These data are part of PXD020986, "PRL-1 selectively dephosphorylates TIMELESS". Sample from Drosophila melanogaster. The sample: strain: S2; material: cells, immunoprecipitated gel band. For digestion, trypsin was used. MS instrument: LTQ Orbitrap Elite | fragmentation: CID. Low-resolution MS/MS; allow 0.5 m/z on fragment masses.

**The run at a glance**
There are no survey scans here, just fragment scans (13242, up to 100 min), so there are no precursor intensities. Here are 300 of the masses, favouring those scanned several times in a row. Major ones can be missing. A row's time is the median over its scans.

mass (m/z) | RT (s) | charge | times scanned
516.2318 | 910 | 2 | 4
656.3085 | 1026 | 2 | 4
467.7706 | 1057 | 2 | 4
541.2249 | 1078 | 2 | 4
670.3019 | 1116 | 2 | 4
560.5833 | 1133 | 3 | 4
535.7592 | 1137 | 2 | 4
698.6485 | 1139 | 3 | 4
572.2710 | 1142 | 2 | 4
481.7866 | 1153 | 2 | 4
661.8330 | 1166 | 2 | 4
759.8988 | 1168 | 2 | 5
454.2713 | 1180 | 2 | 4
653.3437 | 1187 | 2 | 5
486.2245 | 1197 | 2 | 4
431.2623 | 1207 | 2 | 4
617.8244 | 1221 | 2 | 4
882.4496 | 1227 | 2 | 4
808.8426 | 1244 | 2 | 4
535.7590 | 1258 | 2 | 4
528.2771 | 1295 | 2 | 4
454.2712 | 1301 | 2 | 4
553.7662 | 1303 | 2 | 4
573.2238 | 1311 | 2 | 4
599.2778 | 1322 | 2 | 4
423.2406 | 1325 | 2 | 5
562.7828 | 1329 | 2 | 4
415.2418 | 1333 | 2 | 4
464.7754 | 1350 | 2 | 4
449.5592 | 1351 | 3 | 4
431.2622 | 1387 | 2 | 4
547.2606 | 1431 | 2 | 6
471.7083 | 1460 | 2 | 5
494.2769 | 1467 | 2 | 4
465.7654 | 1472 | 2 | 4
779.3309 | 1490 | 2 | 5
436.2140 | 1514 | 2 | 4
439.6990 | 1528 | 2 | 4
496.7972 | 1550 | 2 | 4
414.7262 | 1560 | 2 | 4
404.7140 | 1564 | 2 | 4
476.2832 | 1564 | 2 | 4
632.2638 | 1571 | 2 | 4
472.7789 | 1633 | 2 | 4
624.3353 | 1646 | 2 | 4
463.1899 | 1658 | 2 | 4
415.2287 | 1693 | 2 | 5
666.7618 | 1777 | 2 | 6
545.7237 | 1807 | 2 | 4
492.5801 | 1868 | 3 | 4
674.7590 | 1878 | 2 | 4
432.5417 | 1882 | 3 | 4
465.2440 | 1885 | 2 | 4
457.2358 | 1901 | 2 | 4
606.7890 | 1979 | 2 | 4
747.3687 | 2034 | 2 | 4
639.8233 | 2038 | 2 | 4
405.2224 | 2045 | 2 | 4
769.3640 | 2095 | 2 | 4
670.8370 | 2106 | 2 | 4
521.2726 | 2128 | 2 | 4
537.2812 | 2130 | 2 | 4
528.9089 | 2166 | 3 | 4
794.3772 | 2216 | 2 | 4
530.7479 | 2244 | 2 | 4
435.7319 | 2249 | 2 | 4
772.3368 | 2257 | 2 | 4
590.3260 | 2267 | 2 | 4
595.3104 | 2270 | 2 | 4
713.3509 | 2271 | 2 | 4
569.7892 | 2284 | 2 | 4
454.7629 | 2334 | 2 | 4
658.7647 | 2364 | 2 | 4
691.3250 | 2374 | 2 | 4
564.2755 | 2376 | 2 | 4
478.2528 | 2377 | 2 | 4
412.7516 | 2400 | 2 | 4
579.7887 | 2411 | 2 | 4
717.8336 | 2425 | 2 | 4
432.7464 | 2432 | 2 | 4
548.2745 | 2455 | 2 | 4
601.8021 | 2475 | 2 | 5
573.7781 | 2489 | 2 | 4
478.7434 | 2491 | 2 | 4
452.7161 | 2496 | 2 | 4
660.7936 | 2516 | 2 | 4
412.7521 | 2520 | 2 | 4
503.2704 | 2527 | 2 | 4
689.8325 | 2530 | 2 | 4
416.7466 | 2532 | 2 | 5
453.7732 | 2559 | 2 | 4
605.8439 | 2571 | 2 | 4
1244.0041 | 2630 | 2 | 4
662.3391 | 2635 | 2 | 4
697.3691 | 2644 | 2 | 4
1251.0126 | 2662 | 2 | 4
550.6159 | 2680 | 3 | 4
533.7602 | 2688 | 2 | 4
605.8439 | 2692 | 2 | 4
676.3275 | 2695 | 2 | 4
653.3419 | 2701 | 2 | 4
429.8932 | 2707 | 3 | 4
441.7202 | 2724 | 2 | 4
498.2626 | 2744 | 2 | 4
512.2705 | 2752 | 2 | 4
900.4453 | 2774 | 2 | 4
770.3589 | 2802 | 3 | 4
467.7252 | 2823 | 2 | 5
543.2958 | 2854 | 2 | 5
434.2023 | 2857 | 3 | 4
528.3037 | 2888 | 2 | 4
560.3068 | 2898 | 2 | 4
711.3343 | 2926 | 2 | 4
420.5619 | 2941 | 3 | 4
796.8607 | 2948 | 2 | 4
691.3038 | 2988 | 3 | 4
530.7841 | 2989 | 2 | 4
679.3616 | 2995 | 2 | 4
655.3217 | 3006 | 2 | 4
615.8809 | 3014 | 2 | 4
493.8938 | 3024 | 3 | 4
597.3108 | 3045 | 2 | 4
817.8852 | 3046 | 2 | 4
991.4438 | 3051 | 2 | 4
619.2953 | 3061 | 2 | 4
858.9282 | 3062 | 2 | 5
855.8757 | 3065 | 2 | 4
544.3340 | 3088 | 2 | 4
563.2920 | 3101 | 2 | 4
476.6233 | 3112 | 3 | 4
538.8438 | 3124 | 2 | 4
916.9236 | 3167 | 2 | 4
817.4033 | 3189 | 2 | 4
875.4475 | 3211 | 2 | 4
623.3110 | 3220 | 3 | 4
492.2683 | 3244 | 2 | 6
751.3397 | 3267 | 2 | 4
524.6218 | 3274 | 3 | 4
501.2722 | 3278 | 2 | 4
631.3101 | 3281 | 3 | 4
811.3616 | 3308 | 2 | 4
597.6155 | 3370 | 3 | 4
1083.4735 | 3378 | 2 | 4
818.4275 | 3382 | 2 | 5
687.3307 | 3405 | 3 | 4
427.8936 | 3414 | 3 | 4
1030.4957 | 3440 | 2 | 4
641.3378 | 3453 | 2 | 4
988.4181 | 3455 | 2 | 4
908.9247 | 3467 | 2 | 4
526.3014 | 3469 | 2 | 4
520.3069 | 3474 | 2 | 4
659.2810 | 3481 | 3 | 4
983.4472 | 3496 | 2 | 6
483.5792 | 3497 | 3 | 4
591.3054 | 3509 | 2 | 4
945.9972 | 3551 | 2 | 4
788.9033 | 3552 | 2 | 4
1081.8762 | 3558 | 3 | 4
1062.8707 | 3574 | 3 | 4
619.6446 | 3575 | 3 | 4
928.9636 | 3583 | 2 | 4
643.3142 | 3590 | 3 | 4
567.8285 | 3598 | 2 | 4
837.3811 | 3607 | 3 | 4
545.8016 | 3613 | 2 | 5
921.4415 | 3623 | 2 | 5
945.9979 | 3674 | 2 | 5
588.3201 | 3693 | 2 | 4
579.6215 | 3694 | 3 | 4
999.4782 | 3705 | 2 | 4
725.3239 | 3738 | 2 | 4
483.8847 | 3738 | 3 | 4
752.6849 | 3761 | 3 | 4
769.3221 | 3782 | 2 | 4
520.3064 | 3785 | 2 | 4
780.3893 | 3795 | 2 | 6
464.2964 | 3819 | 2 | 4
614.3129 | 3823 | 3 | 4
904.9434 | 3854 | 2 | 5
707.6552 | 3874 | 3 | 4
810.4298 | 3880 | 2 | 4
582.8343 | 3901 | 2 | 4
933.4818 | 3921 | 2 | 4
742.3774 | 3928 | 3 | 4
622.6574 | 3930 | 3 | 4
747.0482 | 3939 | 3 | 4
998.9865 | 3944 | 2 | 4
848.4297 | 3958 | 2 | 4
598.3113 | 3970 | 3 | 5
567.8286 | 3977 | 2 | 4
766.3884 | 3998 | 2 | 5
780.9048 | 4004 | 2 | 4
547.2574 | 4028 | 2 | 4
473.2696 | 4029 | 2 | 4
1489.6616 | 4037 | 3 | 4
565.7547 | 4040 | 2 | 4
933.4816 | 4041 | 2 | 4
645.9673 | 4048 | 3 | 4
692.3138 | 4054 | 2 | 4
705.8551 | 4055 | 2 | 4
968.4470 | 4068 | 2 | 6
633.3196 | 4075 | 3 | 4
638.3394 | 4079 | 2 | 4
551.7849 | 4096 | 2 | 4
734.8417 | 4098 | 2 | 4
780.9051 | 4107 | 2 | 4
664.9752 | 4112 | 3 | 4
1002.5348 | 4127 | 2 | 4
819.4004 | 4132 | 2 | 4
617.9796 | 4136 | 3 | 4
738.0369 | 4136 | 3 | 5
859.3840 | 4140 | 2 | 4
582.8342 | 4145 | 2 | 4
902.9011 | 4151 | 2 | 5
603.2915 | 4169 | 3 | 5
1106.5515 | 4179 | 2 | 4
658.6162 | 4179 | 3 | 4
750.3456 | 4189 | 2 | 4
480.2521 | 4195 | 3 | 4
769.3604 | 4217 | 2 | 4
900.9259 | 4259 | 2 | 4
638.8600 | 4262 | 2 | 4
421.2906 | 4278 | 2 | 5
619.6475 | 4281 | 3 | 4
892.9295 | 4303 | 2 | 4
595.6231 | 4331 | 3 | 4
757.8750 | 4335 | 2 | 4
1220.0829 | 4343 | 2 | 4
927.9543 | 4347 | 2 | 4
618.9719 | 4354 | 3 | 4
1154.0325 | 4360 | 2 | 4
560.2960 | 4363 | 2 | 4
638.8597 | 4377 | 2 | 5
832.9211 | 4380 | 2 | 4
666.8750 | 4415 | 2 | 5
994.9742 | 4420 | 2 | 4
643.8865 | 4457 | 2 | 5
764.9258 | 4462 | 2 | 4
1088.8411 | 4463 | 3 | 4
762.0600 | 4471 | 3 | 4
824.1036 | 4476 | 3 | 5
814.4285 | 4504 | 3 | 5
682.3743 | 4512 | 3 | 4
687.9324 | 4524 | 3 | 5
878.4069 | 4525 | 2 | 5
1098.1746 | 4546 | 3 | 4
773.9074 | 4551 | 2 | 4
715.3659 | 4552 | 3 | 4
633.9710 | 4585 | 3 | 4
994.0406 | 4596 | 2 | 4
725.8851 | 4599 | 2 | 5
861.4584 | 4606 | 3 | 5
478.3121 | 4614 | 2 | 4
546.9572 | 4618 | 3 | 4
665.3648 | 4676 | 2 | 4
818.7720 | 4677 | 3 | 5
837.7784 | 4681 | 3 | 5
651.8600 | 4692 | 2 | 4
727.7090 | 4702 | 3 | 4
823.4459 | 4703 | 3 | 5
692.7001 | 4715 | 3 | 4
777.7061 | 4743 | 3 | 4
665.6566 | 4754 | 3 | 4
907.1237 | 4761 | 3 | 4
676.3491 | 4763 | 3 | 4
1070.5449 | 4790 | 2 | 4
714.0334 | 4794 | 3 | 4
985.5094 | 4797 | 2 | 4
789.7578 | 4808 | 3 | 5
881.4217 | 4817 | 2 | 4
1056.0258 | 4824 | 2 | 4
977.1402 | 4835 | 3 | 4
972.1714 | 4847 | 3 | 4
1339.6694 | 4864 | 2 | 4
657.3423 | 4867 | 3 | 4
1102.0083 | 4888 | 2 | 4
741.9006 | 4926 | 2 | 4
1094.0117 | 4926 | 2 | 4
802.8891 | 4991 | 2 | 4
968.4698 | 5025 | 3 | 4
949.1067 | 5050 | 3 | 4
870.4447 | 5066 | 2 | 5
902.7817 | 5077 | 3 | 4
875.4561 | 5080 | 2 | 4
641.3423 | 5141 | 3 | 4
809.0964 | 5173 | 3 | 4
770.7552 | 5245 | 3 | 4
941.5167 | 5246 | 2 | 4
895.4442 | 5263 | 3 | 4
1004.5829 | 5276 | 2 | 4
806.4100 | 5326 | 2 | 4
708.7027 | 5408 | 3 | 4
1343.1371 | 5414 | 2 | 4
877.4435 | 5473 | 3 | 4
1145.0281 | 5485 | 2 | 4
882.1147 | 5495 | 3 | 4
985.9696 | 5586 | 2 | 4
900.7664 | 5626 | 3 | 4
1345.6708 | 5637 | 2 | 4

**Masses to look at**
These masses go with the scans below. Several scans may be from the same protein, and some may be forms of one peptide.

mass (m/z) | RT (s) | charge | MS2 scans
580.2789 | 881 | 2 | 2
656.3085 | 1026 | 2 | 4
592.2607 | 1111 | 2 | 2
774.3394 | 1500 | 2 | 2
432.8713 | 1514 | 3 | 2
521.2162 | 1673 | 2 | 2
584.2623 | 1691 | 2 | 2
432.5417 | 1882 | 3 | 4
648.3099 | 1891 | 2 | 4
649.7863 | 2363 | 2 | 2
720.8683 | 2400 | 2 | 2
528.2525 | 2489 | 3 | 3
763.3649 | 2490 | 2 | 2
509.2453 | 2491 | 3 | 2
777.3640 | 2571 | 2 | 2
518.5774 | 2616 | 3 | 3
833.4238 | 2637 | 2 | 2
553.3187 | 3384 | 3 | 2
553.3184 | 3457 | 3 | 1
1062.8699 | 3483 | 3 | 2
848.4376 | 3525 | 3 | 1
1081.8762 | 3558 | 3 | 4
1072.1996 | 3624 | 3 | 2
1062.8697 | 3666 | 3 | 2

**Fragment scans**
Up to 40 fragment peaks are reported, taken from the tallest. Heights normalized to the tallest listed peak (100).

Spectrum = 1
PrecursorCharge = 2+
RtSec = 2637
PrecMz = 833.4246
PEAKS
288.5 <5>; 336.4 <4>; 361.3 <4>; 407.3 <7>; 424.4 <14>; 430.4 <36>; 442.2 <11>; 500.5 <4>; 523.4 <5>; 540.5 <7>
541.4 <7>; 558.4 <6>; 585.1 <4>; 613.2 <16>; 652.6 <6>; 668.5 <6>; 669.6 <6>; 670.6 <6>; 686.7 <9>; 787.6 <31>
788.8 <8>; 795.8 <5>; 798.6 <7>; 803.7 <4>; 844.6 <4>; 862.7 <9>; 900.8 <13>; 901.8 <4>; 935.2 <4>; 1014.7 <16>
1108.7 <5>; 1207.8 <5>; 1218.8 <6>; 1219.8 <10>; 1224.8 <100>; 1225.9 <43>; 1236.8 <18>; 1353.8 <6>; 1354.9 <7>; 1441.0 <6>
Assignments:
430.4 y4
558.4 y5
686.7 y6
787.6 y7
900.8 y8
1014.7 y9
1224.8 y11
613.2 y11++
1353.8 y12
1441.0 y13
442.2 b5
652.6 b7
1108.7 b11
1236.8 b12
540.5 y5-H2O
541.4 y5-NH3
1207.8 y11-NH3
424.4 b5-H2O
862.7 b9-NH3
1218.8 b12-H2O
1219.8 b12-NH3
788.8 y7 13C
901.8 y8 13C
1225.9 y11 13C
Peptide matches:
#1 GPASEPLNLTQQPADK 99%
Protein: Protein timeless (tim, P49021)

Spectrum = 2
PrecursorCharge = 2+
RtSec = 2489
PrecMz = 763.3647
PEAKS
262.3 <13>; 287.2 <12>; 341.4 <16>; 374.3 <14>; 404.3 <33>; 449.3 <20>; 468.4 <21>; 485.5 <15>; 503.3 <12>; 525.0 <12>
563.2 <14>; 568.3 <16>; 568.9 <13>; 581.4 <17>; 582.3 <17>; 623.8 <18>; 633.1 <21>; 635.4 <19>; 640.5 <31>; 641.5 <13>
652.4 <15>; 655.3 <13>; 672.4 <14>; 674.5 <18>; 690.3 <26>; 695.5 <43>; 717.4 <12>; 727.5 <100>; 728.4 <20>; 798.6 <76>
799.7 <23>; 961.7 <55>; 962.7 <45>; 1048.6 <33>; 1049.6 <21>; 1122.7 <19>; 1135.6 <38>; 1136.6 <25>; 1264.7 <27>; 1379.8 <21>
Assignments:
404.3 y4
640.5 y6
727.5 y7
798.6 y8
961.7 y9
1048.6 y10
525.0 y10++
1135.6 y11
1264.7 y12
633.1 y12++
262.3 b2
728.4 b6
1122.7 b10
1379.8 b13
485.5 y5-H2O
374.3 b3-NH3
503.3 y5 or b9-H2O++
641.5 y6 13C
799.7 y8 13C
1049.6 y10 13C
1136.6 y11 13C
Peptide matches:
#1 FNESSYASHVSAVK 99%
Protein: Protein timeless (tim, P49021)

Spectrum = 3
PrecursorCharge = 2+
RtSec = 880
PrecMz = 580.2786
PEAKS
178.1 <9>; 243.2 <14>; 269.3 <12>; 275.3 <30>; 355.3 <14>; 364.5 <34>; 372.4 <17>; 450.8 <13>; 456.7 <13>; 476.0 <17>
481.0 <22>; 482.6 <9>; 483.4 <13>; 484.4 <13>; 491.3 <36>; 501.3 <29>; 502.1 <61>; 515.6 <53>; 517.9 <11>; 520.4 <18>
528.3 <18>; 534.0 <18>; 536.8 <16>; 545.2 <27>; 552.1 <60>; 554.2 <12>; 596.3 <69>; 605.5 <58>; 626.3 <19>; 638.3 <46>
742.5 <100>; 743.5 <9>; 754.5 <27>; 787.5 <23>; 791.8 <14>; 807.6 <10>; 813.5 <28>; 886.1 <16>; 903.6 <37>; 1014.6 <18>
Assignments:
275.3 y2
605.5 y5
742.5 y6
813.5 y7
450.8 y8++
501.3 y9++
545.2 y10++
626.3 b7
754.5 b8
743.5 y6 13C
Peptide matches:
#1 ASTSAHAQMQK 99%
Protein: Protein timeless (tim, P49021)

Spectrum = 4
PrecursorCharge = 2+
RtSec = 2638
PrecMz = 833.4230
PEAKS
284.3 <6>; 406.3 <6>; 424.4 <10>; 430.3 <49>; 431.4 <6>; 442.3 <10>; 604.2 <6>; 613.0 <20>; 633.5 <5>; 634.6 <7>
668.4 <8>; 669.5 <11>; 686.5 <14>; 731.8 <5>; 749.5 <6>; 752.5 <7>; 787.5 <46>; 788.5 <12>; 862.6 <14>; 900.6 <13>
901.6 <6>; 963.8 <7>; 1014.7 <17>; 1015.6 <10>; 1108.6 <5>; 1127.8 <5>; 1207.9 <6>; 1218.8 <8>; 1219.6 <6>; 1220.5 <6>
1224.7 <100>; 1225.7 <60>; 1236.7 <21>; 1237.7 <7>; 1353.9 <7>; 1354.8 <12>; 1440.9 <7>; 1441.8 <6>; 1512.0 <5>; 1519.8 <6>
Same precursor as scan 1 and at about the same time. Recurring here: that scan's y6, y7, y8, y9, y11, y11++, y12 and y13.
Assignments:
430.3 y4
686.5 y6
787.5 y7
900.6 y8
1014.7 y9
1127.8 y10
1224.7 y11
613.0 y11++
1353.9 y12
1440.9 y13
1512.0 y14
442.3 b5
1108.6 b11
1236.7 b12
1519.8 b15
669.5 y6-NH3
1207.9 y11-NH3
424.4 b5-H2O
749.5 b8-NH3
862.6 b9-NH3
1218.8 b12-H2O
431.4 y4 13C
788.5 y7 13C
901.6 y8 13C
1015.6 y9 13C
1219.6 b12-H2O 13C
1225.7 y11 13C
1237.7 b12 13C
1441.8 y13 13C
Peptide matches:
#1 GPASEPLNLTQQPADK 99%
Protein: Protein timeless (tim, P49021)

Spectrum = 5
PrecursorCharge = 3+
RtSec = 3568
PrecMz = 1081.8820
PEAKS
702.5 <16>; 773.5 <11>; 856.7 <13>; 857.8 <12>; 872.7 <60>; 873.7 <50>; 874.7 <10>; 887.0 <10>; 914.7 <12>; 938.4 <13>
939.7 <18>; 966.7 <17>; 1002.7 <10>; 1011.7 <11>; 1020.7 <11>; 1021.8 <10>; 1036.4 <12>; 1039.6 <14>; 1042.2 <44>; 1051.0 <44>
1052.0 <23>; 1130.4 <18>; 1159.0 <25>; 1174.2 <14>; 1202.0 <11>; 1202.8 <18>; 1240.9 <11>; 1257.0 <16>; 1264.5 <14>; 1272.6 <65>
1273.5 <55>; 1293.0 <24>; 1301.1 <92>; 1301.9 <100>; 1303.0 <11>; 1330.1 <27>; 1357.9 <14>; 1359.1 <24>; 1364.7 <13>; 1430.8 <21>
Assignments:
872.7 y8
1301.9 y11
1430.8 y12
938.4 y16++
966.7 y17++
1202.0 y22++
1301.1 y24++
1357.9 y25++
1020.7 b20++
1011.7 b20-H2O++
1303.0 y11 13C
Peptide matches:
#1 VNNTTNPTSSAPQGC[+57.0215]LGNEPFK[+57.0215]PPPPLPVR 35%
Protein: Protein timeless (tim, P49021), if the peptide is right

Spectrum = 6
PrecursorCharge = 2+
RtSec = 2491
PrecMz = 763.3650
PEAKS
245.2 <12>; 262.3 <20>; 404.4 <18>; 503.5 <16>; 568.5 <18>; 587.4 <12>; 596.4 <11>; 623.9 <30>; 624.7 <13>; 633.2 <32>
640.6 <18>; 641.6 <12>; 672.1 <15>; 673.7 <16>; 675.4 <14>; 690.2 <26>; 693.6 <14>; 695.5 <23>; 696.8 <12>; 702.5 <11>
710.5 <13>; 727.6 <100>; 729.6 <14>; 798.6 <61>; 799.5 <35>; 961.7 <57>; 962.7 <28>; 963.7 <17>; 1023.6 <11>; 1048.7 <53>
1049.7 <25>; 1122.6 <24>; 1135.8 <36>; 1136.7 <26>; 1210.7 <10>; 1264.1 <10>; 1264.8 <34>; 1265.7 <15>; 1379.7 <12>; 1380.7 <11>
Same precursor as scan 2 and at about the same time. Shared peaks include that scan's y6, y7, y8, y9, y10, y11, y12 and y12++.
Assignments:
404.4 y4
503.5 y5
640.6 y6
727.6 y7
798.6 y8
961.7 y9
1048.7 y10
1135.8 y11
568.5 y11++
1264.8 y12
633.2 y12++
690.2 y13++
262.3 b2
1023.6 b9
1122.6 b10
1379.7 b13
245.2 b2-NH3
710.5 b6-H2O or y7-NH3
962.7 y9 13C
1049.7 y10 13C
1136.7 y11 13C
1265.7 y12 13C
1380.7 b13 13C
Peptide matches:
#1 FNESSYASHVSAVK 99%
Protein: Protein timeless (tim, P49021)

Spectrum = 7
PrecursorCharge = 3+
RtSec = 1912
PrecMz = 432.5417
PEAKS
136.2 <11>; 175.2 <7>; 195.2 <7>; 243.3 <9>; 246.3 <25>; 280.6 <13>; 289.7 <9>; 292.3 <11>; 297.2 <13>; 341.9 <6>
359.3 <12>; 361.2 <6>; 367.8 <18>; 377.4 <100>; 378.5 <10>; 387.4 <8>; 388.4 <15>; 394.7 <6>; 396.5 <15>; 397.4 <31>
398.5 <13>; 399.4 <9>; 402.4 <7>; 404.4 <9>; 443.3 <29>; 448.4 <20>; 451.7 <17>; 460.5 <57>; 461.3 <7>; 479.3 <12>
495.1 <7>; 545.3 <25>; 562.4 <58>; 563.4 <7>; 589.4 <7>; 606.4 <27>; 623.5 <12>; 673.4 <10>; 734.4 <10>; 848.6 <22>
Assignments:
175.2 y1
246.3 y2
377.4 y3
448.4 y4
562.4 y5
443.3 b4
606.4 b5
734.4 b6
367.8 b6++
848.6 b7
460.5 b8++
545.3 y5-NH3
673.4 y6-NH3
297.2 b3-NH3
589.4 b5-NH3
136.2 immonium Y
378.5 y3 13C
563.4 y5 13C
Peptide matches:
#1 KGQEYQNAMAR 99%
Protein: Protein timeless (tim, P49021)

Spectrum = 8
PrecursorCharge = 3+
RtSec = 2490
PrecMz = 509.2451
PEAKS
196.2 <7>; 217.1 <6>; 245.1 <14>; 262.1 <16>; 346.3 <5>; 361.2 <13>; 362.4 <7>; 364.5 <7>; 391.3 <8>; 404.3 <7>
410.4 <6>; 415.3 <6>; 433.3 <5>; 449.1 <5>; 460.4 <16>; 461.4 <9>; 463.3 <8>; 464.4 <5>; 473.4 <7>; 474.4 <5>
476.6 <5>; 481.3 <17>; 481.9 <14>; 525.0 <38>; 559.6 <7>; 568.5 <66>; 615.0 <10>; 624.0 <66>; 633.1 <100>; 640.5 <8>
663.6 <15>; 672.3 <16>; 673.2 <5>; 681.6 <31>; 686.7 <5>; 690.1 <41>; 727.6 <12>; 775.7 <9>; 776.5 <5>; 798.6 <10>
The same neutral mass as scan 2, in a different charge state and at about the same time. Recurring here: that scan's b2, y4, y6, y7, y8, y10++ and y12++.
Assignments:
404.3 y4
640.5 y6
727.6 y7
364.5 y7++
798.6 y8
481.3 y9++
525.0 y10++
568.5 y11++
633.1 y12++
690.1 y13++
262.1 b2
391.3 b3
624.0 y12-H2O++
245.1 b2-NH3
460.4 b4-H2O or y13+++
Peptide matches:
#1 FNESSYASHVSAVK 99%
Protein: Protein timeless (tim, P49021)

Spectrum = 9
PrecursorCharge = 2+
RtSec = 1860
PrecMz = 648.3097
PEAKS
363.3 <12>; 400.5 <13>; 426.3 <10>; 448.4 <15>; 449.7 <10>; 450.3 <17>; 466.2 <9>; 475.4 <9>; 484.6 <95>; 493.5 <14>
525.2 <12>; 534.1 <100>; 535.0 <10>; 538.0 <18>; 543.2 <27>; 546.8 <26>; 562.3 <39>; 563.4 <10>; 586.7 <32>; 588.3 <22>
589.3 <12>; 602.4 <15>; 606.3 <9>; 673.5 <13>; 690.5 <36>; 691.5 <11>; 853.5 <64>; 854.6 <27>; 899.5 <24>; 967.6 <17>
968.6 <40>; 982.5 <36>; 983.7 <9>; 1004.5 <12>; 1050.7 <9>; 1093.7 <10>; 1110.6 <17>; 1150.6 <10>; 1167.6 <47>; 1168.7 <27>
The same neutral mass as scan 7, in a different charge state. The peaks in common include that scan's b5, y4 and y5.
Assignments:
448.4 y4
562.3 y5
690.5 y6
853.5 y7
982.5 y8
1110.6 y9
1167.6 y10
606.3 b5
1050.7 b9
1150.6 y10-NH3
426.3 b4-NH3
588.3 b5-H2O
563.4 y5 13C
691.5 y6 13C
854.6 y7 13C
983.7 y8 13C
1168.7 y10 13C
Peptide matches:
#1 KGQEYQNAMAR 99%
Protein: Protein timeless (tim, P49021)

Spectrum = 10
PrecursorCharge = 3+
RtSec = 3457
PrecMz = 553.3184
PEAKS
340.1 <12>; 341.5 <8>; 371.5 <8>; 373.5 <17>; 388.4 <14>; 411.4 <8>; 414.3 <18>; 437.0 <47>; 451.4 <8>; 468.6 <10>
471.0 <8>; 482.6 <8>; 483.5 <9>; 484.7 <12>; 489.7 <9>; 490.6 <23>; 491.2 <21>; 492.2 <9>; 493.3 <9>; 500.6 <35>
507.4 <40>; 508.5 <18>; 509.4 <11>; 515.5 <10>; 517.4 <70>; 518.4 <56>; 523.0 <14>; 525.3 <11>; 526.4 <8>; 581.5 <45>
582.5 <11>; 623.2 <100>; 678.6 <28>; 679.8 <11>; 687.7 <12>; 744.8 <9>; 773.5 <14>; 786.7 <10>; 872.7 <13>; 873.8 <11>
Assignments:
371.5 y3
581.5 y5
678.6 y6
340.1 y6++
388.4 y7++
872.7 y8
437.0 y8++
623.2 y11++
687.7 y12++
744.8 y13++
414.3 b4
786.7 b7
483.5 a5
582.5 y5 13C
679.8 y6 13C
Peptide matches:
#1 LGNEPFKPPPPLPVR 99%
Protein: Protein timeless (tim, P49021)

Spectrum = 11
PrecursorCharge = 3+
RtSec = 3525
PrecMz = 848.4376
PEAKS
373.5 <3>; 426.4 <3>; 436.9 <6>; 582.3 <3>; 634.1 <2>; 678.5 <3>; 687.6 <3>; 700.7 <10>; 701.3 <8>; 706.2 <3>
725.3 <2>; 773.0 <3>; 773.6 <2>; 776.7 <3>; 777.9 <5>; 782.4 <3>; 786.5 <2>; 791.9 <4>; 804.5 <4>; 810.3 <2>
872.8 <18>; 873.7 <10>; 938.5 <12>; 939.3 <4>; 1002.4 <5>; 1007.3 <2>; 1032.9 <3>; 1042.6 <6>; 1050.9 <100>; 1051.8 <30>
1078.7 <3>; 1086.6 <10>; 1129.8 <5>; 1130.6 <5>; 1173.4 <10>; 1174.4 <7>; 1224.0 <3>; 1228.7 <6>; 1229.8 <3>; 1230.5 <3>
Relative to scan 10, this peptide measures about 885.36 Da heavier. Shared peaks include that scan's y8, y8++ and y12++.
Assignments:
872.8 y8
436.9 y8++
687.6 y12++
1002.4 y18++
1050.9 y19++
700.7 y19+++
1086.6 y20++
1173.4 y22++
1224.0 y23++
873.7 y8 13C
Peptide matches:
#1 PTSSAPQGC[+57.0215]LGNEPFKPPPPLPVR 90%
Protein: Protein timeless (tim, P49021)

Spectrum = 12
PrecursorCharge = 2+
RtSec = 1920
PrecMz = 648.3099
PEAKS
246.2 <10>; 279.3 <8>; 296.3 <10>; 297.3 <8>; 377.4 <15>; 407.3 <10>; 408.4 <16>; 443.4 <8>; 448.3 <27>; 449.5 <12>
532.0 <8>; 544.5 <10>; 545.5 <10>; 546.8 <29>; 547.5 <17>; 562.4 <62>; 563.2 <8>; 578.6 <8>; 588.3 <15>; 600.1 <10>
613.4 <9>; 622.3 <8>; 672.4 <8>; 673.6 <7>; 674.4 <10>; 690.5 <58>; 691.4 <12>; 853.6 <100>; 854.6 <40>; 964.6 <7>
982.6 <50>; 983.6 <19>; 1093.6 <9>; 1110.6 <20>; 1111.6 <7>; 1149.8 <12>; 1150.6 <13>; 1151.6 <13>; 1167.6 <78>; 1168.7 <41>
The same precursor as scan 9. Shared peaks include scan 9's y4, y5, y6, y7, y8, y9 and y10.
Assignments:
246.2 y2
377.4 y3
448.3 y4
562.4 y5
690.5 y6
853.6 y7
982.6 y8
1110.6 y9
1167.6 y10
443.4 b4
964.6 y8-H2O
1093.6 y9-NH3
1150.6 y10-NH3
296.3 b3-H2O
588.3 b5-H2O
563.2 y5 13C
691.4 y6 13C
854.6 y7 13C
983.6 y8 13C
1111.6 y9 13C
1168.7 y10 13C
Peptide matches:
#1 KGQEYQNAMAR 99%
Protein: Protein timeless (tim, P49021)

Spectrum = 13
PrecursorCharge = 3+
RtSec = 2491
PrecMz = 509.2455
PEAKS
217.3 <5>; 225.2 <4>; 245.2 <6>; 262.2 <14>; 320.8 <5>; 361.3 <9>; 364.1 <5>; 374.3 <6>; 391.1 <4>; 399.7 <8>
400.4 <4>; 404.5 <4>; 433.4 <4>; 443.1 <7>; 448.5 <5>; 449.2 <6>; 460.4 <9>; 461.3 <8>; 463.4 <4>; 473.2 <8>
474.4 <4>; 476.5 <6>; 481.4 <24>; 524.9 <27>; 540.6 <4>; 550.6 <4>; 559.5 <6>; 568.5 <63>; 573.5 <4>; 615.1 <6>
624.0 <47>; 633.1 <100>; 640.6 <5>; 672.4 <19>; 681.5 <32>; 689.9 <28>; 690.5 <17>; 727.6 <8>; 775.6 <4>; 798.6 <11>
Same neutral mass as scan 2, at another charge and at about the same time. The peaks in common include that scan's b2, y4, y6, y7, y8, y10++ and y12++.
Assignments:
404.5 y4
640.6 y6
727.6 y7
798.6 y8
399.7 y8++
481.4 y9++
524.9 y10++
568.5 y11++
633.1 y12++
689.9 y13++
262.2 b2
624.0 y12-H2O++
245.2 b2-NH3
460.4 y13+++ or b4-H2O
Peptide matches:
#1 FNESSYASHVSAVK 99%
Protein: Protein timeless (tim, P49021)

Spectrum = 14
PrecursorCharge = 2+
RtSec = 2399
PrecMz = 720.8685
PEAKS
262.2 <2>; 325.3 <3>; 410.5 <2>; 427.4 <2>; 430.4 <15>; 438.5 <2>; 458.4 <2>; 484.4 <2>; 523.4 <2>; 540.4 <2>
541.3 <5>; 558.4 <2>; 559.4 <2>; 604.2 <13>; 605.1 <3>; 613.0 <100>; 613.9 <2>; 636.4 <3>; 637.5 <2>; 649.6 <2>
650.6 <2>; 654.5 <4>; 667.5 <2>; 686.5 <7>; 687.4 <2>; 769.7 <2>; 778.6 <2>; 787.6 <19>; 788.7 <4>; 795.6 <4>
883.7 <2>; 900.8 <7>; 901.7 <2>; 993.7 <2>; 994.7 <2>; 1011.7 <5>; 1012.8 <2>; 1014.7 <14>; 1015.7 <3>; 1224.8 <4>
Against scan 4, this peptide measures about 225.11 Da lighter. The peaks in common include scan 4's y4, y6, y7, y8, y9, y11 and y11++. Moved by the same mass: scan 4's b12 to 1011.7 (b9 here).
Assignments:
262.2 y2
430.4 y4
558.4 y5
686.5 y6
787.6 y7
900.8 y8
1014.7 y9
1224.8 y11
613.0 y11++
427.4 b4
654.5 b6
1011.7 b9
604.2 y11-H2O++
523.4 b5-H2O
636.4 b6-H2O
993.7 b9-H2O
994.7 b9-NH3
687.4 y6 13C
788.7 y7 13C
901.7 y8 13C
1012.8 b9 13C
1015.7 y9 13C
Peptide matches:
#1 SEPLNLTQQPADK 99%
Protein: Protein timeless (tim, P49021)

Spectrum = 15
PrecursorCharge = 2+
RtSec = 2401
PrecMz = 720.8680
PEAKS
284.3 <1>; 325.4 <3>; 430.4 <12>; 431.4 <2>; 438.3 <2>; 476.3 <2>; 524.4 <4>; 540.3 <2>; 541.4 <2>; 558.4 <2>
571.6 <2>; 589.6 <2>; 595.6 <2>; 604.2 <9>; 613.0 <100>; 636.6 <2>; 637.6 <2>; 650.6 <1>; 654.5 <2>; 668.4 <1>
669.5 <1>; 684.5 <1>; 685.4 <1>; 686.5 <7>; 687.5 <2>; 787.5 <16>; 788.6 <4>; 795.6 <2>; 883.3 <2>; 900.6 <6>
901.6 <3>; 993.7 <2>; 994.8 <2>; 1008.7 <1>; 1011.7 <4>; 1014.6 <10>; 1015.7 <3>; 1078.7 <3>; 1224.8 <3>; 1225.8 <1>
The same precursor as scan 14 and at about the same time. The peaks in common include that scan's y4, y5, y6, y7, y8, y9, y11 and y11++.
Assignments:
430.4 y4
558.4 y5
686.5 y6
787.5 y7
900.6 y8
1014.6 y9
1224.8 y11
613.0 y11++
654.5 b6
1011.7 b9
604.2 y11-H2O++
524.4 b5-NH3
431.4 y4 13C
687.5 y6 13C
788.6 y7 13C
901.6 y8 13C
1015.7 y9 13C
1225.8 y11 13C
Peptide matches:
#1 SEPLNLTQQPADK 99%
Protein: Protein timeless (tim, P49021)

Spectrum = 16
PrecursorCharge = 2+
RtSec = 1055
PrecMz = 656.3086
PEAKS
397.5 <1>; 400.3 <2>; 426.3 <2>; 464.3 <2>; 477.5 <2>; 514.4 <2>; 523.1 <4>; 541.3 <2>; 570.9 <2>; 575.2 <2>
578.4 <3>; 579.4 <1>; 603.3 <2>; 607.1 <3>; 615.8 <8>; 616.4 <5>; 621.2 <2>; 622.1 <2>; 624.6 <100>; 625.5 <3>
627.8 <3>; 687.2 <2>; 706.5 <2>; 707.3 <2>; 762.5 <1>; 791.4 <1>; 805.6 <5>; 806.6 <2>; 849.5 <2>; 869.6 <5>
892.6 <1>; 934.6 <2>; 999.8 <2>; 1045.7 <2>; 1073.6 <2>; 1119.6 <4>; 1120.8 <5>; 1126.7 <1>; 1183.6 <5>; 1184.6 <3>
Compared with scan 12, the neutral mass is about 16.00 Da heavier. Shifted by that mass: that scan's y4 to 464.3, y7 to 869.6, y10 to 1183.6.
Assignments:
464.3 y4
869.6 y7
1183.6 y10
1119.6 b10-H2O
1120.8 b10-NH3
1184.6 y10 13C
Peptide matches:
#1 KGQEYQNAM[+15.9949]AR 90%
Protein: Protein timeless (tim, P49021)

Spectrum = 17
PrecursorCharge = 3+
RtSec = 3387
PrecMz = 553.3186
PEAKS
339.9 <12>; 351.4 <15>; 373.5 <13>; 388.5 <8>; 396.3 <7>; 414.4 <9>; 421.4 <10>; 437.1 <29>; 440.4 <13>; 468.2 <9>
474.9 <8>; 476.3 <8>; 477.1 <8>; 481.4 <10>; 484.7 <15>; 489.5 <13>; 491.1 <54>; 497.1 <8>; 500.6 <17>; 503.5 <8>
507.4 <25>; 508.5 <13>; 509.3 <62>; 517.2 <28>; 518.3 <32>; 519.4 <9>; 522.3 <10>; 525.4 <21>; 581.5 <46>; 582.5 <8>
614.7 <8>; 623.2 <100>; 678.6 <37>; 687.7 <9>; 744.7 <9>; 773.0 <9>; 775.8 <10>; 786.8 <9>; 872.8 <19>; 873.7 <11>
The same precursor as scan 10. Recurring here: that scan's y6, y6++, y7++, y8, y8++, y11++, y12++ and y13++.
Assignments:
484.7 y4
581.5 y5
678.6 y6
339.9 y6++
775.8 y7
388.5 y7++
872.8 y8
437.1 y8++
623.2 y11++
687.7 y12++
744.7 y13++
773.0 y14++
414.4 b4
786.8 b7
491.1 b9++
396.3 b4-H2O
582.5 y5 13C
873.7 y8 13C
Peptide matches:
#1 LGNEPFKPPPPLPVR 99%
Protein: Protein timeless (tim, P49021)

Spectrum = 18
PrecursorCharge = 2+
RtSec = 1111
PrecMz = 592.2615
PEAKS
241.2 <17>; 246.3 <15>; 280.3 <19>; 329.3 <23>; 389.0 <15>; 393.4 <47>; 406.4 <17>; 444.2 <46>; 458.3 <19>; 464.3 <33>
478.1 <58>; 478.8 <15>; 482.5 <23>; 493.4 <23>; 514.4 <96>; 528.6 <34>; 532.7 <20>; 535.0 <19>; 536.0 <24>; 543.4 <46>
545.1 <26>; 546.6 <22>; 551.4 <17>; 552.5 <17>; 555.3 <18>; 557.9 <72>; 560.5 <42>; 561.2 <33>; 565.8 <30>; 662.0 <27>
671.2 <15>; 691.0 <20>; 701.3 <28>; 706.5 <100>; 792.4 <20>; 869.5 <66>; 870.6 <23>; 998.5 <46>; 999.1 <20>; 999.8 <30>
Assignments:
246.3 y2
393.4 y3
464.3 y4
706.5 y6
869.5 y7
998.5 y8
478.1 b4
870.6 y7 13C
Peptide matches:
#1 GQEYQNAM[+15.9949]AR 99%
Protein: Protein timeless (tim, P49021)

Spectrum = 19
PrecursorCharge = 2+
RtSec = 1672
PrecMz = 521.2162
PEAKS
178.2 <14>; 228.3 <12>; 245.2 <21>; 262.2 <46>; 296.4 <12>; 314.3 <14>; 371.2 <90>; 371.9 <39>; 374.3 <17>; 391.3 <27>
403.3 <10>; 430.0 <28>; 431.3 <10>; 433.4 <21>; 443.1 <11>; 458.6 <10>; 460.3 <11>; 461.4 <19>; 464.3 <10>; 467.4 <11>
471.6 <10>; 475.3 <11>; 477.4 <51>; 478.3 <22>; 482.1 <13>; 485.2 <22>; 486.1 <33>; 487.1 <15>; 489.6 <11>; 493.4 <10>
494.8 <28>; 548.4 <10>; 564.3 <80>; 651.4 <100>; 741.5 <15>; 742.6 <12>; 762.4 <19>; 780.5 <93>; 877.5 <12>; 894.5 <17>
Against scan 8, this peptide measures about 484.30 Da lighter. The peaks in common include scan 8's b2 and b3. Shifted by that mass: that scan's y8 to 314.3 (y3 here).
Assignments:
314.3 y3
477.4 y4
564.3 y5
651.4 y6
780.5 y7
894.5 y8
262.2 b2
391.3 b3
762.4 y7-H2O
245.2 b2-NH3
374.3 b3-NH3
460.3 b4-H2O
Peptide matches:
#1 FNESSYASH 99%
Protein: Protein timeless (tim, P49021)

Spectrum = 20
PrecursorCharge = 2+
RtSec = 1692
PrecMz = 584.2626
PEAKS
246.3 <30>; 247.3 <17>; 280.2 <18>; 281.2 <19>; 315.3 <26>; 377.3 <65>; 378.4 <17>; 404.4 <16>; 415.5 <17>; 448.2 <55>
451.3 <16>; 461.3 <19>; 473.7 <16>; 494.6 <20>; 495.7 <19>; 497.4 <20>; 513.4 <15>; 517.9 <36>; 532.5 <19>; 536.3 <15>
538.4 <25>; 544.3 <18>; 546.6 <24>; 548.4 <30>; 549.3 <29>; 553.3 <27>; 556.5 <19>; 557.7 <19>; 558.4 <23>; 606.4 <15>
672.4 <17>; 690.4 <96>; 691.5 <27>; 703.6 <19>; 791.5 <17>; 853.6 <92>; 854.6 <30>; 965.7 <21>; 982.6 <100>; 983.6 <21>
Against scan 18, the neutral mass is about 16.00 Da lighter. Shared peaks include scan 18's y2. Shifted by that mass: scan 18's y3 to 377.3, y4 to 448.2, y6 to 690.4, y7 to 853.6, y8 to 982.6.
Assignments:
246.3 y2
377.3 y3
448.2 y4
690.4 y6
853.6 y7
982.6 y8
315.3 b3
606.4 b5
791.5 b7
461.3 b4-NH3
378.4 y3 13C
691.5 y6 13C
854.6 y7 13C
983.6 y8 13C
Peptide matches:
#1 GQEYQNAMAR 99%
Protein: Protein timeless (tim, P49021)

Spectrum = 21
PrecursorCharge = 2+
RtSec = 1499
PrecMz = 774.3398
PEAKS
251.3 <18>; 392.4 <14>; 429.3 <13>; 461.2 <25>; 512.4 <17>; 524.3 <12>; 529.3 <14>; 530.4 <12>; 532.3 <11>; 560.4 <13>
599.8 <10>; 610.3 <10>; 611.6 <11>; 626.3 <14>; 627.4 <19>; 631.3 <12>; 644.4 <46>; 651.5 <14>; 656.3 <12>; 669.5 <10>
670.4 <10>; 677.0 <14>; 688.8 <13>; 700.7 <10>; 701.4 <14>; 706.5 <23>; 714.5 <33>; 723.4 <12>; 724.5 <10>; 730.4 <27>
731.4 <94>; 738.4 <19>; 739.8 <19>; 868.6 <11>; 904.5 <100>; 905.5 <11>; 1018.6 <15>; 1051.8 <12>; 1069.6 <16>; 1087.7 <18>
Assignments:
461.2 y4
532.3 y5
706.5 y7
904.5 y9
1018.6 y10
429.3 b4
530.4 b5
644.4 b6
1087.7 b11
512.4 b5-H2O
626.3 b6-H2O
627.4 b6-NH3
1069.6 b11-H2O
905.5 y9 13C
Peptide matches:
#1 VNNTTNPTSSAPQGC[+57.0215] 90%
Protein: Protein timeless (tim, P49021)

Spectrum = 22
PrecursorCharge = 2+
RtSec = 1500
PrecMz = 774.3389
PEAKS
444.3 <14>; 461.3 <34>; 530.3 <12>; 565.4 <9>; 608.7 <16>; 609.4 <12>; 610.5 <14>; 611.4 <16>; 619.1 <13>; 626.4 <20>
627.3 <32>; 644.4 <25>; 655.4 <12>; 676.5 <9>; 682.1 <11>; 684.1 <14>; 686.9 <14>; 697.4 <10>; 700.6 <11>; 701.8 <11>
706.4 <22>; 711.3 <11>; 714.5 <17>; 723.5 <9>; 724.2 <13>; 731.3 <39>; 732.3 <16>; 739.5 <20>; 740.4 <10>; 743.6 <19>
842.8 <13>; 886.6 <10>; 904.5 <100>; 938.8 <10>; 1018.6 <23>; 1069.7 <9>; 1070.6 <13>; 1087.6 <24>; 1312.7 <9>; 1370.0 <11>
Same precursor as scan 21 and at about the same time. Recurring here: scan 21's b5, b6, b11, y4, y7, y9 and y10.
Assignments:
461.3 y4
706.4 y7
904.5 y9
1018.6 y10
530.3 b5
644.4 b6
1087.6 b11
1312.7 b13
444.3 y4-NH3
626.4 b6-H2O
627.3 b6-NH3
723.5 b7-H2O
1069.7 b11-H2O
1070.6 b11-NH3
Peptide matches:
#1 VNNTTNPTSSAPQGC[+57.0215] 99%
Protein: Protein timeless (tim, P49021)

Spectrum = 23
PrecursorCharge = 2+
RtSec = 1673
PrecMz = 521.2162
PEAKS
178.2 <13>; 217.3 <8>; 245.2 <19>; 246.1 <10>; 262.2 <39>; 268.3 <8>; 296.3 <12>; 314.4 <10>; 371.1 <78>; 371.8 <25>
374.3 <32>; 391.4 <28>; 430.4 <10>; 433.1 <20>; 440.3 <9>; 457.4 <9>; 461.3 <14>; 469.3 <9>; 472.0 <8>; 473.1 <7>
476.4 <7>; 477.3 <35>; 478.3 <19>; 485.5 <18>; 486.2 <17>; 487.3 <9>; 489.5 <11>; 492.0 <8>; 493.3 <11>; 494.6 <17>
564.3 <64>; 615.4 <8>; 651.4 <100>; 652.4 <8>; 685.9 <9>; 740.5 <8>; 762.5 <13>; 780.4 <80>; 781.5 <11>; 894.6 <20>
Same precursor as scan 19 and at about the same time. Recurring here: scan 19's b2, b3, y4, y5, y6 and y7.
Assignments:
477.3 y4
564.3 y5
651.4 y6
780.4 y7
262.2 b2
391.4 b3
478.3 b4
296.3 y3-H2O
245.2 b2-NH3
374.3 b3-NH3
461.3 b4-NH3
652.4 y6 13C
781.5 y7 13C
Peptide matches:
#1 FNESSYASH 99%
Protein: Protein timeless (tim, P49021)

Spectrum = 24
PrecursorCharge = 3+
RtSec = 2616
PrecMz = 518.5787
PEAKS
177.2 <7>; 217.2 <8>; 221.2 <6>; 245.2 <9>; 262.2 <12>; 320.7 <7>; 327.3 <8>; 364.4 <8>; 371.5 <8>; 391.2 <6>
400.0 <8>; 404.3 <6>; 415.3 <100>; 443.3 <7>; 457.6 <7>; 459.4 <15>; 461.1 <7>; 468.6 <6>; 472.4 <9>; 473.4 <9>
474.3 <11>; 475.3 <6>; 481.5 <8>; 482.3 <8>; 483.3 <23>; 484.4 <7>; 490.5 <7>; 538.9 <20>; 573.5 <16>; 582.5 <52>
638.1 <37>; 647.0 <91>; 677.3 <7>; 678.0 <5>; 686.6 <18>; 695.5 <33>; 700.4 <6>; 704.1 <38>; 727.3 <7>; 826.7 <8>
Against scan 6, this peptide measures about 28.00 Da heavier. Recurring here: scan 6's b2, y4 and y7. Moved by the same mass, divided by the ion's charge: scan 6's y11++ to 582.5, y12++ to 647.0, y13++ to 704.1.
Assignments:
404.3 y4
320.7 y6++
727.3 y7
364.4 y7++
400.0 y8++
481.5 y9++
538.9 y10++
582.5 y11++
647.0 y12++
704.1 y13++
262.2 b2
391.2 b3
457.6 b8++
472.4 y9-H2O++
573.5 y11-H2O++
245.2 b2-NH3
461.1 b4-NH3
Peptide matches:
#1 FNESS[+27.9949]YASHVSAVK 75%
#2 FNES[+27.9949]SYASHVSAVK 5%
#3 FNESSYAS[+27.9949]HVSAVK 5%
These differ only in where the modification sits.
Protein: Protein timeless (tim, P49021)

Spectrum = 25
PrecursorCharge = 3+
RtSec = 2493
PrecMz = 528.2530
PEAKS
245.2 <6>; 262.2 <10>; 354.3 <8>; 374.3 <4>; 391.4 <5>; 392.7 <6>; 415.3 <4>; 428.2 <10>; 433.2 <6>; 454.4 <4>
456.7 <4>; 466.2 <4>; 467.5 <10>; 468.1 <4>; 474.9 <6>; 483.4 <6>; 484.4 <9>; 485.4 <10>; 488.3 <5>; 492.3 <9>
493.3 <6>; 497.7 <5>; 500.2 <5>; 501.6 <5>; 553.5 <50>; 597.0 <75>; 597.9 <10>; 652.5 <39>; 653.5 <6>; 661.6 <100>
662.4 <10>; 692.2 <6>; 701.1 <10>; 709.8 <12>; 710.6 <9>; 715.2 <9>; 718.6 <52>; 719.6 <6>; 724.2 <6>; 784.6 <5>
Assignments:
784.6 y7
428.2 y8++
553.5 y10++
597.0 y11++
661.6 y12++
718.6 y13++
262.2 b2
485.4 y5-H2O
652.5 y12-H2O++
245.2 b2-NH3
Peptide matches:
#1 FNESSYASH[+57.0215]VSAVK 35%
Protein: Protein timeless (tim, P49021), if the peptide is right

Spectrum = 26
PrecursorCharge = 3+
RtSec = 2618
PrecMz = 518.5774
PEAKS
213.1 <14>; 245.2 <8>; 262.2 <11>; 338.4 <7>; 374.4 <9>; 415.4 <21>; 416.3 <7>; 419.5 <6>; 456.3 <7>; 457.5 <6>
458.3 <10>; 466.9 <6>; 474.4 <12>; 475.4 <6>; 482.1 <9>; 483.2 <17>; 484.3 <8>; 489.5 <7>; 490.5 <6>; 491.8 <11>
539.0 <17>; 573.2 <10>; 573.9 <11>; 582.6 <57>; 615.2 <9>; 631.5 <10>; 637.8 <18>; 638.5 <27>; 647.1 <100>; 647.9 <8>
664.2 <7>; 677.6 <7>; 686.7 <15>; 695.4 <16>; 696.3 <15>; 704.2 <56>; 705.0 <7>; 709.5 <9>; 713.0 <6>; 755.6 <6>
Assignments:
539.0 y10++
582.6 y11++
647.1 y12++
262.2 b2
704.2 y13++ or b13++
Peptide matches:
#1 FNESSYASHVS[+27.9949]AVK 15%
#2 FNESSYAS[+27.9949]HVSAVK 10%
#3 FNESS[+27.9949]YASHVSAVK 5%
These differ only in where the modification sits.
Protein: Protein timeless (tim, P49021), if the peptide is right

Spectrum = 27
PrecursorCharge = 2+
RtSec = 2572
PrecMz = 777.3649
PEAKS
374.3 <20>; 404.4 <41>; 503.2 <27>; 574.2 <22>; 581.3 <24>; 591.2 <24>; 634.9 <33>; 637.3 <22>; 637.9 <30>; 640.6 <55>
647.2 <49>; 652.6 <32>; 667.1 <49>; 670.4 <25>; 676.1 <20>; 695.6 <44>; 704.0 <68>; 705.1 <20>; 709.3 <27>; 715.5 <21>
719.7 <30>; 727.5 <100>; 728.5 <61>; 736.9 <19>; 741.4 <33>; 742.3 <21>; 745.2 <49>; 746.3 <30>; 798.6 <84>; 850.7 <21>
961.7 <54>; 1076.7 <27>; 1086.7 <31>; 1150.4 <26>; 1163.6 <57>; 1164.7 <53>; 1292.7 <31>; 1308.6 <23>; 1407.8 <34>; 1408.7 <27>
Compared with scan 6, this peptide measures about 28.00 Da heavier. The peaks in common include scan 6's y4, y6, y7, y8 and y9. Moved by the same mass: scan 6's b10 to 1150.4, b13 to 1407.8, y10 to 1076.7, y11 to 1163.6, y12 to 1292.7.
Assignments:
404.4 y4
640.6 y6
727.5 y7
798.6 y8
961.7 y9
1076.7 y10
1163.6 y11
1292.7 y12
647.2 y12++
704.0 y13++
1150.4 b10
1308.6 b12
1407.8 b13
374.3 b3-NH3
728.5 y7 13C
1408.7 b13 13C
Peptide matches:
#1 FNESS[+27.9949]YASHVSAVK 80%
#2 FNES[+27.9949]SYASHVSAVK 5%
These differ only in where the modification sits.
Protein: Protein timeless (tim, P49021)

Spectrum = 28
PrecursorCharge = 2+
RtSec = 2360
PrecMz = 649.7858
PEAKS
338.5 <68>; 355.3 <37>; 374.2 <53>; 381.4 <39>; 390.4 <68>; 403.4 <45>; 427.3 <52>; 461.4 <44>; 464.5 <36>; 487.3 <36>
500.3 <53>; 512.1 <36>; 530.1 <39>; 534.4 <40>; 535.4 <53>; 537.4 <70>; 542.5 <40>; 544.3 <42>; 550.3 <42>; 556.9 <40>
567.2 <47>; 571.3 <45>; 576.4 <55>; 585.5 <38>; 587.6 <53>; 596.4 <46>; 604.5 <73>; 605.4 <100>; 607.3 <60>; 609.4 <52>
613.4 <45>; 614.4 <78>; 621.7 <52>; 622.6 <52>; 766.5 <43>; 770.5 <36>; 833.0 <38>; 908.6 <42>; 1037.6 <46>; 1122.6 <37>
Compared with scan 8, this peptide measures about 227.16 Da lighter. Moved by the same mass, divided by the ion's charge: that scan's y7 to 500.3 (y5 here), y8 to 571.3 (y6 here), y13++ to 576.4 (y11++ here).
Assignments:
500.3 y5
571.3 y6
908.6 y9
1037.6 y10
576.4 y11++
1122.6 b10
374.2 b3-NH3
Peptide matches:
#1 FNESSYASHVSA 99%
Protein: Protein timeless (tim, P49021)

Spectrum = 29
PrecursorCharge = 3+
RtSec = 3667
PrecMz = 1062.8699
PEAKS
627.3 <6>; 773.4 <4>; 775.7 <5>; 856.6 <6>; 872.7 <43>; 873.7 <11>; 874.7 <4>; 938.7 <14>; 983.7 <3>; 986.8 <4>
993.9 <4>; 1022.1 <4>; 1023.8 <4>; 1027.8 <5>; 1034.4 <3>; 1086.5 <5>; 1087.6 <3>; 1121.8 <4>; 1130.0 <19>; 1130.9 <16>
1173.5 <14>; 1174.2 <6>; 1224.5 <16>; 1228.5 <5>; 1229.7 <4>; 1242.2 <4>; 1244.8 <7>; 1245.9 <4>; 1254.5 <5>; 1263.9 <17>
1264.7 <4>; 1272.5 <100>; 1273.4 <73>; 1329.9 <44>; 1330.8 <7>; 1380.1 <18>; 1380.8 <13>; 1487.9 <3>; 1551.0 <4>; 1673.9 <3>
Relative to scan 11, this peptide measures about 643.30 Da heavier. Recurring here: that scan's y8, y20++ and y22++.
Assignments:
775.7 y7
872.7 y8
1244.8 y11
1487.9 y13
1086.5 y20++
1130.0 y21++
1173.5 y22++
1272.5 y24++
1380.1 y26++
983.7 y9-NH3
873.7 y8 13C
1245.9 y11 13C
Peptide matches:
#1 VNNTTNPTSSAPQGC[+57.0215]LGNEPFKPPPPLPVR 90%
Protein: Protein timeless (tim, P49021)

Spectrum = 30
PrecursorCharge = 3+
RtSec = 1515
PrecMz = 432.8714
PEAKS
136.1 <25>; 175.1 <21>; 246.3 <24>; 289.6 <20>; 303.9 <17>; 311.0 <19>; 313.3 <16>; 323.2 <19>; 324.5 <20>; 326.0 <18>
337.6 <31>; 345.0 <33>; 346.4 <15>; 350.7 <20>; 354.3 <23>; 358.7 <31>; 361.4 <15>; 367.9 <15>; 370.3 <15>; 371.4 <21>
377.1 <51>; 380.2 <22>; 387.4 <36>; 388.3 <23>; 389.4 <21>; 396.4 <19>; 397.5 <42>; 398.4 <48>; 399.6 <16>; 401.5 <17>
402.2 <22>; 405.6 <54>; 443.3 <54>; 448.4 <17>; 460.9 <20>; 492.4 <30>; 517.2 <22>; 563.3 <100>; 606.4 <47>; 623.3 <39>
Compared with scan 12, this peptide measures about 0.99 Da heavier. Recurring here: scan 12's b4, y2 and y3.
Assignments:
175.1 y1
246.3 y2
377.1 y3
563.3 y5
346.4 y6++
492.4 y8++
443.3 b4
606.4 b5
303.9 b5++
367.9 b6++
460.9 b8++
136.1 immonium Y
Peptide matches:
#1 KGQEYQN[+0.9840]AMAR 98%
Protein: Protein timeless (tim, P49021)

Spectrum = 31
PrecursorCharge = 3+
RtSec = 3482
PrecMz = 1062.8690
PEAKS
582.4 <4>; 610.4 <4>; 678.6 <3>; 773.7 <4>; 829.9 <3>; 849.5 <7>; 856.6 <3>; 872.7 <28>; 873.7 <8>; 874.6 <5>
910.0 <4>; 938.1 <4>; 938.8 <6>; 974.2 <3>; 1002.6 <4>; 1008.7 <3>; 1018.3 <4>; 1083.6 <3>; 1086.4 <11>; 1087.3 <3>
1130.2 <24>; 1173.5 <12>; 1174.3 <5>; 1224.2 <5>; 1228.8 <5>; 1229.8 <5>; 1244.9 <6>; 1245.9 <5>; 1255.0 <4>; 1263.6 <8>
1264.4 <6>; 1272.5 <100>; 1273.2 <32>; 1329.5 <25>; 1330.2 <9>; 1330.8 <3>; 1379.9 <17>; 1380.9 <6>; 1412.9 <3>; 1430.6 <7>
The same precursor as scan 29, but 3 min earlier. Recurring here: that scan's y8, y11, y20++, y22++, y24++ and y26++.
Assignments:
872.7 y8
1244.9 y11
938.1 y17++
1086.4 y20++
1173.5 y22++
1272.5 y24++
1329.5 y25++
1379.9 y26++
1255.0 b24++
1263.6 y24-NH3++ or y24-H2O++
873.7 y8 13C
1245.9 y11 13C
Peptide matches:
#1 VNNTTNPTSSAPQGC[+57.0215]LGNEPFKPPPPLPVR 90%
Protein: Protein timeless (tim, P49021)

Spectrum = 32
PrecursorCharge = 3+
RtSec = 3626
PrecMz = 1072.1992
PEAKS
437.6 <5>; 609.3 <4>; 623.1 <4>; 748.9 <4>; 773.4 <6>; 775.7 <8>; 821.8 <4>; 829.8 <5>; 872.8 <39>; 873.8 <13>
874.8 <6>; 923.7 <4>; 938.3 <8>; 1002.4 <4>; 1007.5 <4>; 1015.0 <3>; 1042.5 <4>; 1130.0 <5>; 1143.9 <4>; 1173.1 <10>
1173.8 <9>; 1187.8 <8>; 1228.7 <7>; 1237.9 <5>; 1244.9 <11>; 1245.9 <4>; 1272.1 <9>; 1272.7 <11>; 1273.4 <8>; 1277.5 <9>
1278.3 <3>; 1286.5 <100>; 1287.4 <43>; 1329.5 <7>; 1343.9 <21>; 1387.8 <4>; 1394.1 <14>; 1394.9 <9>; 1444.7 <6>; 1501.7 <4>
Assignments: no ion series assigned
Peptide matches: unidentified

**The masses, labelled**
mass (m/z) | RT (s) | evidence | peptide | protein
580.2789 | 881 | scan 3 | ASTSAHAQMQK | tim
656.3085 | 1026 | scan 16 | KGQEYQNAM[+15.9949]AR | tim
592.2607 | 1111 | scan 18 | GQEYQNAM[+15.9949]AR | tim
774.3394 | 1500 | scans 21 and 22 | VNNTTNPTSSAPQGC[+57.0215] | tim
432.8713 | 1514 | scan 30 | KGQEYQN[+0.9840]AMAR | tim
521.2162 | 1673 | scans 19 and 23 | FNESSYASH | tim
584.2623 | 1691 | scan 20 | GQEYQNAMAR | tim
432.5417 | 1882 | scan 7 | KGQEYQNAMAR | tim
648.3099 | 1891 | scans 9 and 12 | KGQEYQNAMAR | tim
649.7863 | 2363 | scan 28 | FNESSYASHVSA | tim
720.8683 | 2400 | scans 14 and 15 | SEPLNLTQQPADK | tim
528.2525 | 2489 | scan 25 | FNESSYASH[+57.0215]VSAVK (only a guess) | tim, if the peptide is right
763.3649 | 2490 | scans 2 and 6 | FNESSYASHVSAVK | tim
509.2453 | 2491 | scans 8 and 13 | FNESSYASHVSAVK | tim
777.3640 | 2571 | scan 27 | FNESS[+27.9949]YASHVSAVK (site uncertain) | tim
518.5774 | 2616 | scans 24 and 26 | FNESS[+27.9949]YASHVSAVK (site uncertain) | tim
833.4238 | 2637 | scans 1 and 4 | GPASEPLNLTQQPADK | tim
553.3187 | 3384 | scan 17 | LGNEPFKPPPPLPVR | tim
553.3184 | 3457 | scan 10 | LGNEPFKPPPPLPVR | tim
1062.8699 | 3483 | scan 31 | VNNTTNPTSSAPQGC[+57.0215]LGNEPFKPPPPLPVR | tim
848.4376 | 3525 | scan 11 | PTSSAPQGC[+57.0215]LGNEPFKPPPPLPVR | tim
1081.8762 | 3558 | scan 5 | VNNTTNPTSSAPQGC[+57.0215]LGNEPFK[+57.0215]PPPPLPVR (only a guess) | tim, if the peptide is right
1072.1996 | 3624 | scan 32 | unknown | -
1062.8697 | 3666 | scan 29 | VNNTTNPTSSAPQGC[+57.0215]LGNEPFKPPPPLPVR | tim

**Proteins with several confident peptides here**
- Scans 1, 2, 3, 4, 6, 7, 8, 9, 10, 11, 12, 13, 14, 15, 16, 17, 18, 19, 20, 21, 22, 23, 24, 27, 28, 29, 30 and 31: 12 peptides of Protein timeless (tim, P49021). These scans cover residues 313-323 and 394-464 of its 1398 residues. Scans 5, 25 and 26 may belong here too.